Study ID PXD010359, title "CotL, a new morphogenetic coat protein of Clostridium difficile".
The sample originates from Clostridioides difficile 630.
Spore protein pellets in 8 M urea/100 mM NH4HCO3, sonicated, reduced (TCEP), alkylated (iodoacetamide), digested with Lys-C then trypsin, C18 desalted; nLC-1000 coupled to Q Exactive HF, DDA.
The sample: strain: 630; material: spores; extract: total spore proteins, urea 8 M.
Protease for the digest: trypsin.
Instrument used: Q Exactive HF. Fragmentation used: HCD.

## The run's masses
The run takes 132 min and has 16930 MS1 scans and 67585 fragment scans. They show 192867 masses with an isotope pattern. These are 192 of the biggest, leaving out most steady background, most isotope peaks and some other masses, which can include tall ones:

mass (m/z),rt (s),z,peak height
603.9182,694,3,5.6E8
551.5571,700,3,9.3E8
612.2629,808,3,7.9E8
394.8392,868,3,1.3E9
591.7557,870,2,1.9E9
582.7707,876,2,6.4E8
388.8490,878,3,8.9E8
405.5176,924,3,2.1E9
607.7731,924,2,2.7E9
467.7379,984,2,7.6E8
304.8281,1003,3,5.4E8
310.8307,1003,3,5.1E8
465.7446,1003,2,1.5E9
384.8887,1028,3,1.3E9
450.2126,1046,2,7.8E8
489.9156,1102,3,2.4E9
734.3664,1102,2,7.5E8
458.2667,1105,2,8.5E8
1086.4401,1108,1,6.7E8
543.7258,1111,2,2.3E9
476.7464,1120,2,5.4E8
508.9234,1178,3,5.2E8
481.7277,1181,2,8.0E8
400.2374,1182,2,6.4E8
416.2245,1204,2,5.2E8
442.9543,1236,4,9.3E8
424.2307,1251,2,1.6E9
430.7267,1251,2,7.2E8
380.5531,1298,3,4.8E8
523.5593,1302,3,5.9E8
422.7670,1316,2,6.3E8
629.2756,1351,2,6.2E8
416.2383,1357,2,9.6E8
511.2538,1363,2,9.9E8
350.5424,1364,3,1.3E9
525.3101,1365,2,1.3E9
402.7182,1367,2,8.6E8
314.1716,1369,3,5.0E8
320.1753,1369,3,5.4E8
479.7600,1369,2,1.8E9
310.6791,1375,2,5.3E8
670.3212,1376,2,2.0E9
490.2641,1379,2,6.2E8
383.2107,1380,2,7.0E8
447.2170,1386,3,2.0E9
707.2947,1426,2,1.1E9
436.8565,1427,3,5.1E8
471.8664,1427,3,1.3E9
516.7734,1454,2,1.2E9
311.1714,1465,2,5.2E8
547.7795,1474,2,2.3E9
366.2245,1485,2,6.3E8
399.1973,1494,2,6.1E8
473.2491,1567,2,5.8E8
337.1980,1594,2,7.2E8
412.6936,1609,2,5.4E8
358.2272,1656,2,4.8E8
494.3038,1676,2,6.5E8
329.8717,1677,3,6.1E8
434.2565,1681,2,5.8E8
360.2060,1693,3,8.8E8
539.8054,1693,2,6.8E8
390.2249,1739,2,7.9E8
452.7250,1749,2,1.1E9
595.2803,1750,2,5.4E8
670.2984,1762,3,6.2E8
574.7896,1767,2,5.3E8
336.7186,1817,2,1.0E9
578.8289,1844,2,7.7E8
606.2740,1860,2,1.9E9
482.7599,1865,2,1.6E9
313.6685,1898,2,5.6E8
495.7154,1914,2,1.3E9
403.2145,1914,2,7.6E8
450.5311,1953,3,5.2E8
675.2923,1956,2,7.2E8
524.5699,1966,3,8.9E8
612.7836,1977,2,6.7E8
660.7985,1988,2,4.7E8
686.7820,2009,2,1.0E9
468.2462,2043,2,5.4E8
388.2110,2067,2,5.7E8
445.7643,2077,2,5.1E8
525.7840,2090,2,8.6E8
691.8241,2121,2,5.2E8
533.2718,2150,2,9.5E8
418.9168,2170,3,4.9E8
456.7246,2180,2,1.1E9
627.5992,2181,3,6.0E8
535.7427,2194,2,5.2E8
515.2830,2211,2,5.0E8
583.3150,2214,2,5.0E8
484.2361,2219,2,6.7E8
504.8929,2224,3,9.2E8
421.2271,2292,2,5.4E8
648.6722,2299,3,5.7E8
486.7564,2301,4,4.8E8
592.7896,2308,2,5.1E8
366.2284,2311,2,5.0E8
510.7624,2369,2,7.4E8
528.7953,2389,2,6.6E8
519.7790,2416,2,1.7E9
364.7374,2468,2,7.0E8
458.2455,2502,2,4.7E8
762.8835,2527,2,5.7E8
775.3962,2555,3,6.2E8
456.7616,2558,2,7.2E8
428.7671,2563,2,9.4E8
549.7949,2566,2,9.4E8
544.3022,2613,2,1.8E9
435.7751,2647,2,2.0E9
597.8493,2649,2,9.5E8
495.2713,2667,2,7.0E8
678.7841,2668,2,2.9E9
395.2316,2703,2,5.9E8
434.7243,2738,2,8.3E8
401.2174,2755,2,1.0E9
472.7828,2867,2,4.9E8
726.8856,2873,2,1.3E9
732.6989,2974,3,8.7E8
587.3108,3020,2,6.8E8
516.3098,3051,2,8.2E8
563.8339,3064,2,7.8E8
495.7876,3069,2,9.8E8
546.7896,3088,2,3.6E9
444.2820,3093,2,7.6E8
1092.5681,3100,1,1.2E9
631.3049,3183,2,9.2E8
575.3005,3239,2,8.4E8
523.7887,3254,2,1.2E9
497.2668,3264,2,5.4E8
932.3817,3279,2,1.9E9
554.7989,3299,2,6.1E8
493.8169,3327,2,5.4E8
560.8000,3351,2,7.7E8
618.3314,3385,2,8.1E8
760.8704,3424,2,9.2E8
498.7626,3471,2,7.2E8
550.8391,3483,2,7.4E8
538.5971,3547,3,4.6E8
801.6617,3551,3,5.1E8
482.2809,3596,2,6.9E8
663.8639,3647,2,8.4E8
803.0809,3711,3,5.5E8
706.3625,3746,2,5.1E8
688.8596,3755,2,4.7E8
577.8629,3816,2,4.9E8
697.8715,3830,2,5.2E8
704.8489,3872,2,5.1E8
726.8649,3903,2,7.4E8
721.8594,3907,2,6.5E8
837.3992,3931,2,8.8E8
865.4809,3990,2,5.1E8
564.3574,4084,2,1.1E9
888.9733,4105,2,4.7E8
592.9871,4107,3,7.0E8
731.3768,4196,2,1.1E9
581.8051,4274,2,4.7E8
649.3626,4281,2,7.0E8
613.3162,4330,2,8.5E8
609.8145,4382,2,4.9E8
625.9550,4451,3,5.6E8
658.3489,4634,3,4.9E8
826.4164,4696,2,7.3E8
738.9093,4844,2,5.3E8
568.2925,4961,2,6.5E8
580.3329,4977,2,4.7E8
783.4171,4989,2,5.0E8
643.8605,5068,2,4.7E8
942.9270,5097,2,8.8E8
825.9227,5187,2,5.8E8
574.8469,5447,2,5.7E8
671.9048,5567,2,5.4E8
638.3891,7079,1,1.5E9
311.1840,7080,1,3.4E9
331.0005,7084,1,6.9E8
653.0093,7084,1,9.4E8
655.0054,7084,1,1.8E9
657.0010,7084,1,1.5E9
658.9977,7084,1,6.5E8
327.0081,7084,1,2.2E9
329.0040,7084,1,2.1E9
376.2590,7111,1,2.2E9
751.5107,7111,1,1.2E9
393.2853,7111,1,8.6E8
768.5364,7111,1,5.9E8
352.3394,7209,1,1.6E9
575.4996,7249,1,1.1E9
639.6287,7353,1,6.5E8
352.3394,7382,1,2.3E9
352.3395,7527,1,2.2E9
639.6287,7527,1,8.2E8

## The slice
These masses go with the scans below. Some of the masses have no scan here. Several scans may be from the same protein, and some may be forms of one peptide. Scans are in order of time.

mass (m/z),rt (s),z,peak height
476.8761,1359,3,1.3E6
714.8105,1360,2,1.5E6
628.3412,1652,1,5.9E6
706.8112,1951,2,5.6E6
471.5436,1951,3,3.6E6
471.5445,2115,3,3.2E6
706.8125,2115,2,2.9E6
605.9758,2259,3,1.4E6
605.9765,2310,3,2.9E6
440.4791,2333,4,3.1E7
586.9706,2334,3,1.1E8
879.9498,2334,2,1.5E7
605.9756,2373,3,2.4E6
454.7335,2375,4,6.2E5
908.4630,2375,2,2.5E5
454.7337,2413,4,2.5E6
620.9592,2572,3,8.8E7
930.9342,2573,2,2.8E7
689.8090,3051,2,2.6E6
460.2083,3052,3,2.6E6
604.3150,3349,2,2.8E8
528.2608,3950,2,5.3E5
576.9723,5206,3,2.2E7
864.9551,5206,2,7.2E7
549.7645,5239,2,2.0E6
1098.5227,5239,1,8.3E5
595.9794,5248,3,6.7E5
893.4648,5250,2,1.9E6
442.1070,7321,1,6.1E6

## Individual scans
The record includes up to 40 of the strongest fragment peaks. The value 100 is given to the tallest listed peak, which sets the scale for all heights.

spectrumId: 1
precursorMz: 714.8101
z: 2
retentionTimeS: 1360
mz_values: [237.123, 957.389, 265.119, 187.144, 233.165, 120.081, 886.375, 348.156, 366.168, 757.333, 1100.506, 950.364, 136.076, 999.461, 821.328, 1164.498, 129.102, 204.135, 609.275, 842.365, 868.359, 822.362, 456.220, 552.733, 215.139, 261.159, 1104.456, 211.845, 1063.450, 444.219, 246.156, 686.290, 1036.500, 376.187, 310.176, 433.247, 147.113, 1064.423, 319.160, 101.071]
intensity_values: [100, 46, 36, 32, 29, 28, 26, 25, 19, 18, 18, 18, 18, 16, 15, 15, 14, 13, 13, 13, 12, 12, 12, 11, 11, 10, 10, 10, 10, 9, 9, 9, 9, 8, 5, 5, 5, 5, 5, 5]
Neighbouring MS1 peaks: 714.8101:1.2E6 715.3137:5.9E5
Match: TYTIEAM(ox)M(ox)HDGK - 99%
Peaks accounted for: y1-H2O 129.102 | immonium Y 136.076 | y1 147.113 | int TI-CO 187.144 | y2 204.135 | int TI 215.139 | a2 237.123 | b2 265.119 | y3 319.160 | b3-H2O 348.156 | b3 366.168 | y4 456.220 | y6-CH4SO 686.290 | y7-CH4SO 757.333 | y7 821.328 | y8-CH4SO 886.375 | y8 950.364 | y9-CH4SO 999.461 | y9 1063.450 | y10-CH4SO 1100.506 | y10 1164.498

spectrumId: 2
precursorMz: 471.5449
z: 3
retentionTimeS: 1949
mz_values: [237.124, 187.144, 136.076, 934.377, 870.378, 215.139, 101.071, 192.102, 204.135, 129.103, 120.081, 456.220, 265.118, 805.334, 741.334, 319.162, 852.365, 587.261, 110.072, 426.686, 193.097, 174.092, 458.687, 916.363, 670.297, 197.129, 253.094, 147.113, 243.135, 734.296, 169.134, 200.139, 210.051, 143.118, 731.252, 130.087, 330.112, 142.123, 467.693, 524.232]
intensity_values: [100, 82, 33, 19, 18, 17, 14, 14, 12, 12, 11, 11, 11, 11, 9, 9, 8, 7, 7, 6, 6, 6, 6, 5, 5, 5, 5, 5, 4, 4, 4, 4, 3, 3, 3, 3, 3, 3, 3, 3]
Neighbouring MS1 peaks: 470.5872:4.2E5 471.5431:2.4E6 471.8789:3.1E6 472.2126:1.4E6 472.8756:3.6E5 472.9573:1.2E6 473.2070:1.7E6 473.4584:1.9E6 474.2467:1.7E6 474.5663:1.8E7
Relative to scan 1, this peptide measures about 15.99 Da lighter. Shared peaks include scan 1's b2, y1, y2, y3 and y4. Moved by the same mass: scan 1's y7 to 805.334, y8 to 934.377.
Match: TYTIEAM(ox)MHDGK - 95%
Peaks accounted for: immonium H 110.072 | y1-H2O 129.103 | y1-NH3 130.087 | immonium Y 136.076 | y1 147.113 | int TI-CO 187.144 | int TI-H2O 197.129 | y2 204.135 | int TI 215.139 | a2 237.124 | int IE 243.135 | int HD 253.094 | b2 265.118 | y3 319.162 | y4 456.220 | y8-H2O++ 458.687 | y8++ 467.693 | y9++ 524.232 | y5 587.261 | y6-CH4SO 670.297 | y6 734.296 | y7-CH4SO 741.334 | y7 805.334 | y8-CH4SO 870.378 | y8-H2O 916.363 | y8 934.377

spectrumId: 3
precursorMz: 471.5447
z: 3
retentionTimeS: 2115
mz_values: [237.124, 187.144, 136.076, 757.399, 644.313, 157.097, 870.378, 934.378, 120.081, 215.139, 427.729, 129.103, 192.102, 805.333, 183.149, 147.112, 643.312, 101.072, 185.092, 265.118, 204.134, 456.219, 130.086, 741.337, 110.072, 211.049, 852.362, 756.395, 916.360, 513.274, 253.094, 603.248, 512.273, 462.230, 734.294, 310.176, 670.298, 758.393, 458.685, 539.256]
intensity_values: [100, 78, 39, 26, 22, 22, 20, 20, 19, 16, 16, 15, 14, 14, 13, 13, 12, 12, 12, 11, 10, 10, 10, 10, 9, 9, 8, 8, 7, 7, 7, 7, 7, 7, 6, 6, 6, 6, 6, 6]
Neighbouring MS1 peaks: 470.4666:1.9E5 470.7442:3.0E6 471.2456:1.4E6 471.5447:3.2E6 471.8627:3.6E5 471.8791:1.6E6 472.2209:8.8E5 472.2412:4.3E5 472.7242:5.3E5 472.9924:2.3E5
The same precursor as scan 2, but 3 min later. A modification may sit on another residue here, which would move the fragments between the two sites. The peaks in common include scan 2's b2, y1, y2, y4, y6, y7 and y8.
Match: TYTIEAMM(ox)HDGK - 90%; else TYTIEAM(ox)MHDGK - 5%
The fragments leave the site open.
Peaks accounted for under the best match: immonium H 110.072 | y1-H2O 129.103 | y1-NH3 130.086 | immonium Y 136.076 | y1 147.112 | int TI-CO 187.144 | y2 204.134 | int TI 215.139 | a2 237.124 | int HD 253.094 | b2 265.118 | y4 456.219 | y8-H2O++ 458.685 | y5-CH4SO 539.256 | y6-CH4SO 670.298 | y6 734.294 | y7-CH4SO 741.337 | y7 805.333 | y8-CH4SO 870.378 | y8-H2O 916.360 | y8 934.378

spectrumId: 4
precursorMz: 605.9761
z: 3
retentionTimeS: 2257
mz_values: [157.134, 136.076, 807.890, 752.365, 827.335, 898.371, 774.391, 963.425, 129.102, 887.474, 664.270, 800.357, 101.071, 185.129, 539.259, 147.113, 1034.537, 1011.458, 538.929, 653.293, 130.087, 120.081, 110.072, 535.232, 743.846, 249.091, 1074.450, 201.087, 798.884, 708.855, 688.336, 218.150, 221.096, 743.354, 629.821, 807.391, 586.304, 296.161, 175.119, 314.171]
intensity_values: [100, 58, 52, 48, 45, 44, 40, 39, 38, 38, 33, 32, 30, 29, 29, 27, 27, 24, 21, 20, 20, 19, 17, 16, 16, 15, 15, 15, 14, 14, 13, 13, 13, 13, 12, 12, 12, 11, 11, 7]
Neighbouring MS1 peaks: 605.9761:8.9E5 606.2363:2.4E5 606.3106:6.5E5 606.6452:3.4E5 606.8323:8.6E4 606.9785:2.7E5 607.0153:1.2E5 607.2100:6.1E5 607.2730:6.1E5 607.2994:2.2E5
Match: ALQSGTSHFLGQH(cam)FTK - 70%
Peaks accounted for: immonium Q 101.071 | immonium H 110.072 | immonium F 120.081 | y1-H2O 129.102 | y1-NH3 130.087 | y1 147.113 | a2 157.134 | b2 185.129 | b3-NH3 296.161 | y9++ 586.304 | y10++ 629.821 | y12++ 708.855 | y13++ 752.365 | y6 774.391 | y14-H2O++ 807.391 | y14-NH3++ 807.890 | y7 887.474 | y8 1034.537

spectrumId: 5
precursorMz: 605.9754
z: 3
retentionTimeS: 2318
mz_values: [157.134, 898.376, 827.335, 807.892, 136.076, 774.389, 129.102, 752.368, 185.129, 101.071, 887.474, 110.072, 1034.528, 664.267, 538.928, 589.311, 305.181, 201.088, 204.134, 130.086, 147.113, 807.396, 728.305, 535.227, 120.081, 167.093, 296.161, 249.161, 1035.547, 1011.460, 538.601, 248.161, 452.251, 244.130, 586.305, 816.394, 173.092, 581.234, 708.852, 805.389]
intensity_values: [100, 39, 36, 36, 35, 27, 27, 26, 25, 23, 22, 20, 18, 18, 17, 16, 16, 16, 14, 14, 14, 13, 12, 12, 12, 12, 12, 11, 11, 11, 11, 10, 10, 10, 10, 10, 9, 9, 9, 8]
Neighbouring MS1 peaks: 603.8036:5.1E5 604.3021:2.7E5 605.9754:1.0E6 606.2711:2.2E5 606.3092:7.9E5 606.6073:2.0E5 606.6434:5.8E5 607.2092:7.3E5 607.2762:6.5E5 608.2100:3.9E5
Match: ALQSGTSHFLGQH(cam)FTK - 40%
Peaks accounted for: immonium Q 101.071 | immonium H 110.072 | immonium F 120.081 | y1-H2O 129.102 | y1-NH3 130.086 | y1 147.113 | a2 157.134 | b2 185.129 | y2 248.161 | b3-NH3 296.161 | y9++ 586.305 | y4 589.311 | y12++ 708.852 | y13++ 752.368 | y6 774.389 | y14-H2O++ 807.396 | y14-NH3++ 807.892 | y14++ 816.394 | y7 887.474

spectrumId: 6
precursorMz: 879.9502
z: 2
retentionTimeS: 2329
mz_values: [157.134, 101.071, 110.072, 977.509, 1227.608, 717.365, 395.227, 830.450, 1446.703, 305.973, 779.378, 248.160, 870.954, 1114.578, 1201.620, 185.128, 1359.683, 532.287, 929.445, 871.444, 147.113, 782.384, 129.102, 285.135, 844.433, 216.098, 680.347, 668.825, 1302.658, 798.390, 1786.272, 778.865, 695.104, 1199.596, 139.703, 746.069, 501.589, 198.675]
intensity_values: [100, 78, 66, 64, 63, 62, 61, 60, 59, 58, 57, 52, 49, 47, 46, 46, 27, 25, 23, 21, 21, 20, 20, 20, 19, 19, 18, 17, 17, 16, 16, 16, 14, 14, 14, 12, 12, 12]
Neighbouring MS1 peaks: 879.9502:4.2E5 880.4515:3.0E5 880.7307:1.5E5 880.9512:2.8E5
Match: ALQSGTSHFLGQHFTK - 99%
Peaks accounted for: immonium Q 101.071 | immonium H 110.072 | y1-H2O 129.102 | y1 147.113 | a2 157.134 | b2 185.128 | int QS 216.098 | y2 248.160 | int HF 285.135 | y3 395.227 | y4 532.287 | y12++ 680.347 | y6 717.365 | y14-NH3++ 779.378 | b8 782.384 | b15-NH3++ 798.390 | y7 830.450 | y15++ 844.433 | prec-H2O++ 870.954 | prec-NH3++ 871.444 | b9 929.445 | y8 977.509 | y9 1114.578 | y10 1201.620 | b12 1227.608 | y11 1302.658 | y12 1359.683 | y13 1446.703

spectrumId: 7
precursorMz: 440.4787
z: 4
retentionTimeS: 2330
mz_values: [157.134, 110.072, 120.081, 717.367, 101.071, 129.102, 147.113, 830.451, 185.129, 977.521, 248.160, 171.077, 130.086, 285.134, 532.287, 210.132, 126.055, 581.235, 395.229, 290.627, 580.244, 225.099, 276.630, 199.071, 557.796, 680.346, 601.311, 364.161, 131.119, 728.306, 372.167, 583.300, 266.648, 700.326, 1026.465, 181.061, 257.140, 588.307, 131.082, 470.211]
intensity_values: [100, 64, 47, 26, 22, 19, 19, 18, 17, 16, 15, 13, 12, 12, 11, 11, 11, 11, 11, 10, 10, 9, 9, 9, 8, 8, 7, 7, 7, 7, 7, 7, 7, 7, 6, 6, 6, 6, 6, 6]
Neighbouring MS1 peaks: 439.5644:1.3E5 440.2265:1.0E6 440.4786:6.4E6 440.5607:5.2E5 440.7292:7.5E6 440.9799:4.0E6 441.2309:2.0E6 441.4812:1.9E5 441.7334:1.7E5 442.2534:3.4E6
The same neutral mass as scan 6, at another charge and at about the same time. Recurring here: that scan's y1, y2, y3, y4, y6, y7, y8 and y12++.
Match: ALQSGTSHFLGQHFTK - 99%
Peaks accounted for: immonium Q 101.071 | immonium H 110.072 | immonium F 120.081 | y1-H2O 129.102 | y1-NH3 130.086 | y1 147.113 | a2 157.134 | b2 185.129 | int SH 225.099 | y2 248.160 | int HF-CO 257.140 | y4++ 266.648 | int HF 285.134 | int SHF 372.167 | y3 395.229 | y4 532.287 | y9++ 557.796 | y10++ 601.311 | y12++ 680.346 | y6 717.367 | y7 830.451 | y8 977.521

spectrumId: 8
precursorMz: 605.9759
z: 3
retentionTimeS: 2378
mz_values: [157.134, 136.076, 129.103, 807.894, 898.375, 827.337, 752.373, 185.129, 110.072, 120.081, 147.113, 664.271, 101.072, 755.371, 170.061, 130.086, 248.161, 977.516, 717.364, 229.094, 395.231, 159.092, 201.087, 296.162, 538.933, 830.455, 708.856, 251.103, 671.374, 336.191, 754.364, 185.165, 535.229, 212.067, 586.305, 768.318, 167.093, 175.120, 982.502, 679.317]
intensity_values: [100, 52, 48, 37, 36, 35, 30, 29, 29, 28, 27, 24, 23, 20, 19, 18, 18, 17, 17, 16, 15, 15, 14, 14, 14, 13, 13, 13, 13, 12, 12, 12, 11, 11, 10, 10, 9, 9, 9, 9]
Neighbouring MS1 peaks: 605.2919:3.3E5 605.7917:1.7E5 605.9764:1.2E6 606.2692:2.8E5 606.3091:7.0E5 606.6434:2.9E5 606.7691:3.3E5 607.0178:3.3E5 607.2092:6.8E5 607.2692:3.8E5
Against scan 6, this peptide measures about 57.02 Da heavier. Shared peaks include scan 6's b2, y1, y2, y3, y6, y7 and y8. Moved by the same mass, divided by the ion's charge: scan 6's y12++ to 708.856.
Match: ALQSGTSH(cam)FLGQHFTK - 90%
Peaks accounted for: immonium Q 101.072 | immonium H 110.072 | immonium F 120.081 | y1-H2O 129.103 | y1-NH3 130.086 | y1 147.113 | a2 157.134 | b2 185.129 | y2 248.161 | b3-NH3 296.162 | y3 395.231 | y9++ 586.305 | y12++ 708.856 | y6 717.364 | y13++ 752.373 | y14-NH3++ 807.894 | y7 830.455 | y8 977.516

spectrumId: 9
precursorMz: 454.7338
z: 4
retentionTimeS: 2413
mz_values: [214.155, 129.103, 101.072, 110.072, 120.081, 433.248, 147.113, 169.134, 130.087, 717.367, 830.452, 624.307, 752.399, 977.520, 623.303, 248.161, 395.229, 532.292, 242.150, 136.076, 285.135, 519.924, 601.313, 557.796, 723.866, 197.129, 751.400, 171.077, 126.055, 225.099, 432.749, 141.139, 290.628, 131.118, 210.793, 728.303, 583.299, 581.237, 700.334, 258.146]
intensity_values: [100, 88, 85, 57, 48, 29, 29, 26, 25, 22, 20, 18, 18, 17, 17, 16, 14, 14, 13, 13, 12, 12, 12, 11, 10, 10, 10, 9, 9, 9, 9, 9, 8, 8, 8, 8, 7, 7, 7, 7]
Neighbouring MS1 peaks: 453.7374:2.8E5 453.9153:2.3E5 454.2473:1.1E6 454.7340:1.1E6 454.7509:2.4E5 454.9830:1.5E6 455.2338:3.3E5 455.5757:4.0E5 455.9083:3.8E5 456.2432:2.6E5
Same neutral mass as scan 8, at another charge. A modification may sit on another residue here, which would move the fragments between the two sites. The peaks in common include scan 8's y1, y2, y3, y6, y7 and y8.
Match: (cam)-ALQSGTSHFLGQHFTK - 70%
Peaks accounted for: a1 101.072 | immonium H 110.072 | immonium F 120.081 | y1-H2O 129.103 | y1-NH3 130.087 | y1 147.113 | a2 214.155 | int SH 225.099 | b2 242.150 | y2 248.161 | int HF 285.135 | y3 395.229 | y4 532.292 | y9++ 557.796 | y10++ 601.313 | y6-NH3 700.334 | y6 717.367 | y13++ 723.866 | y7 830.452 | y8 977.520

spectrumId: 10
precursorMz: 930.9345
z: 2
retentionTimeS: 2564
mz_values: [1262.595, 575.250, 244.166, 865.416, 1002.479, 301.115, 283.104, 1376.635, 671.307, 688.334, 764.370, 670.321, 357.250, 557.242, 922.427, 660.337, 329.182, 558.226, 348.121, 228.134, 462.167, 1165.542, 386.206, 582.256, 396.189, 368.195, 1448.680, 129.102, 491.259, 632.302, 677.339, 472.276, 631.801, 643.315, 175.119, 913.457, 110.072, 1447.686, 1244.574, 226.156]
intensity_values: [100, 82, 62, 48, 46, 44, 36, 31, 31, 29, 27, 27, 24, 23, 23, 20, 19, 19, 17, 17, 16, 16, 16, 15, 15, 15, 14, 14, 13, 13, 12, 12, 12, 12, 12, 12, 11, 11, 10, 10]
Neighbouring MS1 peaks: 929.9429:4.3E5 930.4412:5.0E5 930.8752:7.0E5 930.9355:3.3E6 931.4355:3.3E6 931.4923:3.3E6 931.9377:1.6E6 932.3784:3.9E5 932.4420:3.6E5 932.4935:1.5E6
Match: EGNLANPYHTSWGASTR - 99%
Peaks accounted for: immonium H 110.072 | y1 175.119 | int NL 228.134 | b3-H2O 283.104 | b3 301.115 | b4-H2O 396.189 | y5 491.259 | b6-NH3 582.256 | y11++ 631.801 | y11++ isotope 632.302 | y6 677.339 | y7 764.370 | y8 865.416 | prec-NH3++ 922.427 | y9 1002.479 | y10 1165.542 | y11-H2O 1244.574 | y11 1262.595 | y12 1376.635 | y13 1447.686 | y13 isotope 1448.680

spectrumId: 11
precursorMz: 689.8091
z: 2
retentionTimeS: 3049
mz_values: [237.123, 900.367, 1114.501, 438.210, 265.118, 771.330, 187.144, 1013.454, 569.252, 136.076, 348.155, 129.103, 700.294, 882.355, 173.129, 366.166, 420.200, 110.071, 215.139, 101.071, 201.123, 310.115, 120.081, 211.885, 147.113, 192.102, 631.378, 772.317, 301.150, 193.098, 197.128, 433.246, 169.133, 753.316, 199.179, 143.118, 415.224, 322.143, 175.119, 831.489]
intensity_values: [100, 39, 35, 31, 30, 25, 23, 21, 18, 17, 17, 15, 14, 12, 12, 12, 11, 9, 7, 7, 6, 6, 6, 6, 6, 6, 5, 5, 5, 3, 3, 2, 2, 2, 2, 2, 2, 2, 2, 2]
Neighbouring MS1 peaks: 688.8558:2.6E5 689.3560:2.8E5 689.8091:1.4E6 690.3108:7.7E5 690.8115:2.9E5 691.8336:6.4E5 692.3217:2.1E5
Relative to scan 3, this peptide measures about 34.01 Da lighter. Shared peaks include scan 3's b2 and y1. Shifted by that mass: that scan's y6 to 700.294, y7 to 771.330, y8 to 900.367.
Match: TYTIEAMMHD(-h2o)GK - 85%
Peaks accounted for: immonium H 110.071 | y1-H2O 129.103 | immonium Y 136.076 | y1 147.113 | int TI-CO 187.144 | int TI-H2O 197.128 | int TI 215.139 | a2 237.123 | b2 265.118 | y3 301.150 | b3-H2O 348.155 | b3 366.166 | y4-H2O 420.200 | y4 438.210 | y5 569.252 | y6 700.294 | y7-H2O 753.316 | y7 771.330 | y8-H2O 882.355 | y8 900.367 | y9 1013.454 | y10 1114.501

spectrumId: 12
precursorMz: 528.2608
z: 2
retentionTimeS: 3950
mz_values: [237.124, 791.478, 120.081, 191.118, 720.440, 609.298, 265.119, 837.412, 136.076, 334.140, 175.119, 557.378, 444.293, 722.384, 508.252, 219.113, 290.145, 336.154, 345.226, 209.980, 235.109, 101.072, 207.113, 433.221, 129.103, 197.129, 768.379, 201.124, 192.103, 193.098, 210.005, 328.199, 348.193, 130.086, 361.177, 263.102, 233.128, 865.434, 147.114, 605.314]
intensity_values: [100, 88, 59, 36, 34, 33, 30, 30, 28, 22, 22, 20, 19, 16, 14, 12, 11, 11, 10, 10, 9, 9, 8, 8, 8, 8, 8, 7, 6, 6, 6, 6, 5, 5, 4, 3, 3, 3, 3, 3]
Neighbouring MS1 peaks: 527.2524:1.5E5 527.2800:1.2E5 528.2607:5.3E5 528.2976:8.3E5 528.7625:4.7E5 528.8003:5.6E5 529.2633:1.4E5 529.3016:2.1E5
Match: AFDITFADR - 99%
Peaks accounted for: immonium F 120.081 | y1 175.119 | a2 191.118 | b2 219.113 | y2 290.145 | b3 334.140 | y4 508.252 | y5 609.298 | y6 722.384 | y7 837.412

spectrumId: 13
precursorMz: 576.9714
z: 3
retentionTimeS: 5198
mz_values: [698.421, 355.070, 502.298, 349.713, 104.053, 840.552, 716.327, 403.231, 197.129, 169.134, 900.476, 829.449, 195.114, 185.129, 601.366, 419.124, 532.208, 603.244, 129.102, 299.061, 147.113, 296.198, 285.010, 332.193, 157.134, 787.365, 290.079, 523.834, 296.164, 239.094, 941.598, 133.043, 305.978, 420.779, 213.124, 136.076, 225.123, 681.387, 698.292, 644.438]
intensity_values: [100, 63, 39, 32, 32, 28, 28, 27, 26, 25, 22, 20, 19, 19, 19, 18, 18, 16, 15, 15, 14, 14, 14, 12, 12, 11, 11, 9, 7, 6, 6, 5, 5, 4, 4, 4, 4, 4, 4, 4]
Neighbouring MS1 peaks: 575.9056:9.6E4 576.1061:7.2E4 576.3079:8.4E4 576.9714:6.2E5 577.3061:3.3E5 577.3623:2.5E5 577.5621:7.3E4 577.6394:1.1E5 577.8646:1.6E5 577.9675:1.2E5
Match: ALC(cam)EELLAMPVVAGQK - 98%
Peaks accounted for: immonium M 104.053 | y1-H2O 129.102 | immonium C(cam) 133.043 | y1 147.113 | a2 157.134 | int PV-CO 169.134 | b2 185.129 | int PV 197.129 | int C(cam)E 290.079 | int PVV 296.198 | y3 332.193 | y7++ 349.713 | y4 403.231 | int C(cam)EE 419.124 | y5 502.298 | int LC(cam)EE 532.208 | y6 601.366 | b5 603.244 | y7-NH3 681.387 | y7 698.421 | b6 716.327

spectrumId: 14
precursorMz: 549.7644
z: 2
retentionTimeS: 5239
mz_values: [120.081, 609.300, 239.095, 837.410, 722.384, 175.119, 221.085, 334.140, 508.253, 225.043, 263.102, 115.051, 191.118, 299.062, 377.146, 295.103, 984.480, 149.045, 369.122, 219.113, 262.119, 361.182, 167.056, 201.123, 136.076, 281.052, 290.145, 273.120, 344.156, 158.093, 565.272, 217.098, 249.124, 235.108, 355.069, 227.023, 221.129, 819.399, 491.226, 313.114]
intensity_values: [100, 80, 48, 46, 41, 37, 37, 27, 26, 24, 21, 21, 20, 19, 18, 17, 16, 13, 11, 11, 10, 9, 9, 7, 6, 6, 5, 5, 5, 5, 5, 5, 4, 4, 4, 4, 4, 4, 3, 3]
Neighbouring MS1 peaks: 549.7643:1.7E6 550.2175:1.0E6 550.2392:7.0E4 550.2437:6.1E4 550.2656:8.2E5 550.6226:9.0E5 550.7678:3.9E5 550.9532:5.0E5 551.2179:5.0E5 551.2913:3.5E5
Against scan 12, this peptide measures about 43.01 Da heavier. Shared peaks include that scan's y1, y2, y4, y5, y6 and y7. Shifted by that mass: that scan's b2 to 262.119, b3 to 377.146.
Match: (carb)-AFDITFADR - 90%
Peaks accounted for: b1 115.051 | immonium F 120.081 | y1-NH3 158.093 | y1 175.119 | int FA-CO 191.118 | int FA 219.113 | int TF-CO 221.129 | int FD-CO 235.108 | int TF 249.124 | b2 262.119 | int FD 263.102 | y2-NH3 273.120 | y2 290.145 | int FAD 334.140 | y3-NH3 344.156 | y3 361.182 | b3 377.146 | y4-NH3 491.226 | y4 508.253 | y5 609.300 | y6 722.384 | y7-H2O 819.399 | y7 837.410 | y8 984.480

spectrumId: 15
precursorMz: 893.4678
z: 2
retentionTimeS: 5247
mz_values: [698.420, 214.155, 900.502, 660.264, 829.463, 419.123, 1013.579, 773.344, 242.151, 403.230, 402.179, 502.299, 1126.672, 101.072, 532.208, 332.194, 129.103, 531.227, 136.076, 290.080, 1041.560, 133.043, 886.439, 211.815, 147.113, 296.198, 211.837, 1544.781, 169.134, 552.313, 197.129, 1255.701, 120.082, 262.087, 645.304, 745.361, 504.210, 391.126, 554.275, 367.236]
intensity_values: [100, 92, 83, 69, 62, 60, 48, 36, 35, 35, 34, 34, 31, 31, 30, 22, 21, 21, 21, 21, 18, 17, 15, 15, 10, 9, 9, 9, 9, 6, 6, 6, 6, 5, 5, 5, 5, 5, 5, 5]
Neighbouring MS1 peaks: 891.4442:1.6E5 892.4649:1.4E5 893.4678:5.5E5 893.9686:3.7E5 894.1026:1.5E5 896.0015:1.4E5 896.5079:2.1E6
Compared with scan 13, this peptide measures about 57.03 Da heavier. Recurring here: scan 13's y1, y3, y4, y5 and y7. Moved by the same mass: scan 13's b2 to 242.151, b5 to 660.264, b6 to 773.344.
Match: (cam)-ALC(cam)EELLAMPVVAGQK - 75%
Peaks accounted for: a1 101.072 | y1-H2O 129.103 | immonium C(cam) 133.043 | y1 147.113 | int PV-CO 169.134 | int PV 197.129 | a2 214.155 | b2 242.151 | int C(cam)E-CO 262.087 | int C(cam)E 290.080 | int PVV 296.198 | y3 332.194 | int PVVA 367.236 | b3 402.179 | y4 403.230 | int C(cam)EE 419.123 | y5 502.299 | b4 531.227 | int LC(cam)EE 532.208 | int PVVAGQ 552.313 | b5 660.264 | y7 698.420 | a6 745.361 | b6 773.344 | y8 829.463 | b7 886.439 | y9 900.502 | y10 1013.579 | y11 1126.672 | y12 1255.701 | y14 1544.781

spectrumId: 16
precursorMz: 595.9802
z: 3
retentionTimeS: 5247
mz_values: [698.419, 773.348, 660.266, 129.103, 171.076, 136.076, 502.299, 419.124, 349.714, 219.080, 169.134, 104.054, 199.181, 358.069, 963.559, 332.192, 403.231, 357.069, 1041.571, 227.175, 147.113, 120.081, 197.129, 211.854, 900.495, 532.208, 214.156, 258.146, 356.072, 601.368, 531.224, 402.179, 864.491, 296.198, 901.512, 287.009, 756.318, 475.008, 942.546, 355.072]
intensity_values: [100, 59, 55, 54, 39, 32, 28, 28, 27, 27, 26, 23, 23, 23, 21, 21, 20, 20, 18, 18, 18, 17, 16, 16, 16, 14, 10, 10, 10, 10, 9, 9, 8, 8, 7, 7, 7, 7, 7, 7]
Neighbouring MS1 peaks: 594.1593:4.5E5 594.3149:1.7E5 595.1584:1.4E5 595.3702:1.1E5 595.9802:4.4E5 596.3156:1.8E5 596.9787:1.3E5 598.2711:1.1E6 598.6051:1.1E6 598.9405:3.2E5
Compared with scan 13, this peptide measures about 57.03 Da heavier. Recurring here: scan 13's y1, y3, y4, y5, y6, y7 and y7++. Moved by the same mass: that scan's b5 to 660.266, b6 to 773.348.
Match: (cam)-ALC(cam)EELLAMPVVAGQK - 75%
Peaks accounted for: immonium M 104.054 | y1-H2O 129.103 | y1 147.113 | int PV-CO 169.134 | int PV 197.129 | int LL-CO 199.181 | a2 214.156 | int LL 227.175 | y2-NH3 258.146 | int PVV 296.198 | y3 332.192 | y7++ 349.714 | b3 402.179 | y4 403.231 | int C(cam)EE 419.124 | y5 502.299 | b4 531.224 | int LC(cam)EE 532.208 | y6 601.368 | b5 660.266 | y7 698.419 | b6 773.348 | y9 900.495

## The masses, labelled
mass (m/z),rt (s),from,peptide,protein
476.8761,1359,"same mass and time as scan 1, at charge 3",TYTIEAM(ox)M(ox)HDGK,proS2
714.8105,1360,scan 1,TYTIEAM(ox)M(ox)HDGK,proS2
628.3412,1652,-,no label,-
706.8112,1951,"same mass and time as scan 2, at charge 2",TYTIEAM(ox)MHDGK,proS2
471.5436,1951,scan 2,TYTIEAM(ox)MHDGK,proS2
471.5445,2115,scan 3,TYTIEAMM(ox)HDGK (site uncertain),proS2
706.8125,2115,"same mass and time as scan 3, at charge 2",TYTIEAMM(ox)HDGK (site uncertain),proS2
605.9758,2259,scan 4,ALQSGTSHFLGQH(cam)FTK (uncertain),"proS2, if the peptide is right"
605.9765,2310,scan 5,ALQSGTSHFLGQH(cam)FTK (only a guess),"proS2, if the peptide is right"
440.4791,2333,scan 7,ALQSGTSHFLGQHFTK,proS2
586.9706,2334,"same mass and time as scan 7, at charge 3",ALQSGTSHFLGQHFTK,proS2
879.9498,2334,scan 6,ALQSGTSHFLGQHFTK,proS2
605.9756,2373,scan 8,ALQSGTSH(cam)FLGQHFTK,proS2
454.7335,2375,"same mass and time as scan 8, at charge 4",ALQSGTSH(cam)FLGQHFTK,proS2
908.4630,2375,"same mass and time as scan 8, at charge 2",ALQSGTSH(cam)FLGQHFTK,proS2
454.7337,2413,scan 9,(cam)-ALQSGTSHFLGQHFTK (uncertain),"proS2, if the peptide is right"
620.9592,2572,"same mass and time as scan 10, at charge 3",EGNLANPYHTSWGASTR,proS2
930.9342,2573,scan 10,EGNLANPYHTSWGASTR,proS2
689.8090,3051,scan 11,TYTIEAMMHD(-h2o)GK,proS2
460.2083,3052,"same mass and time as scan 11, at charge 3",TYTIEAMMHD(-h2o)GK,proS2
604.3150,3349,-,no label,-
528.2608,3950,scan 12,AFDITFADR,proS2
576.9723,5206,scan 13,ALC(cam)EELLAMPVVAGQK,proS2
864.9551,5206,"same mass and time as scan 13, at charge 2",ALC(cam)EELLAMPVVAGQK,proS2
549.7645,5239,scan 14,(carb)-AFDITFADR,proS2
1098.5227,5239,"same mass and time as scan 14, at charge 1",(carb)-AFDITFADR,proS2
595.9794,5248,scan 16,(cam)-ALC(cam)EELLAMPVVAGQK (uncertain),"proS2, if the peptide is right"
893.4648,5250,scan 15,(cam)-ALC(cam)EELLAMPVVAGQK (uncertain),"proS2, if the peptide is right"
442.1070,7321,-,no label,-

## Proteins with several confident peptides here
- Scans 1, 2, 3, 6, 7, 8, 10, 11, 12, 13 and 14: 5 peptides of Proline--tRNA ligase 2 (proS2, Q18CD7). These scans cover residues 189-204 and 216-269 of its 481 residues. Scans 4, 5, 9, 15 and 16 may belong here too.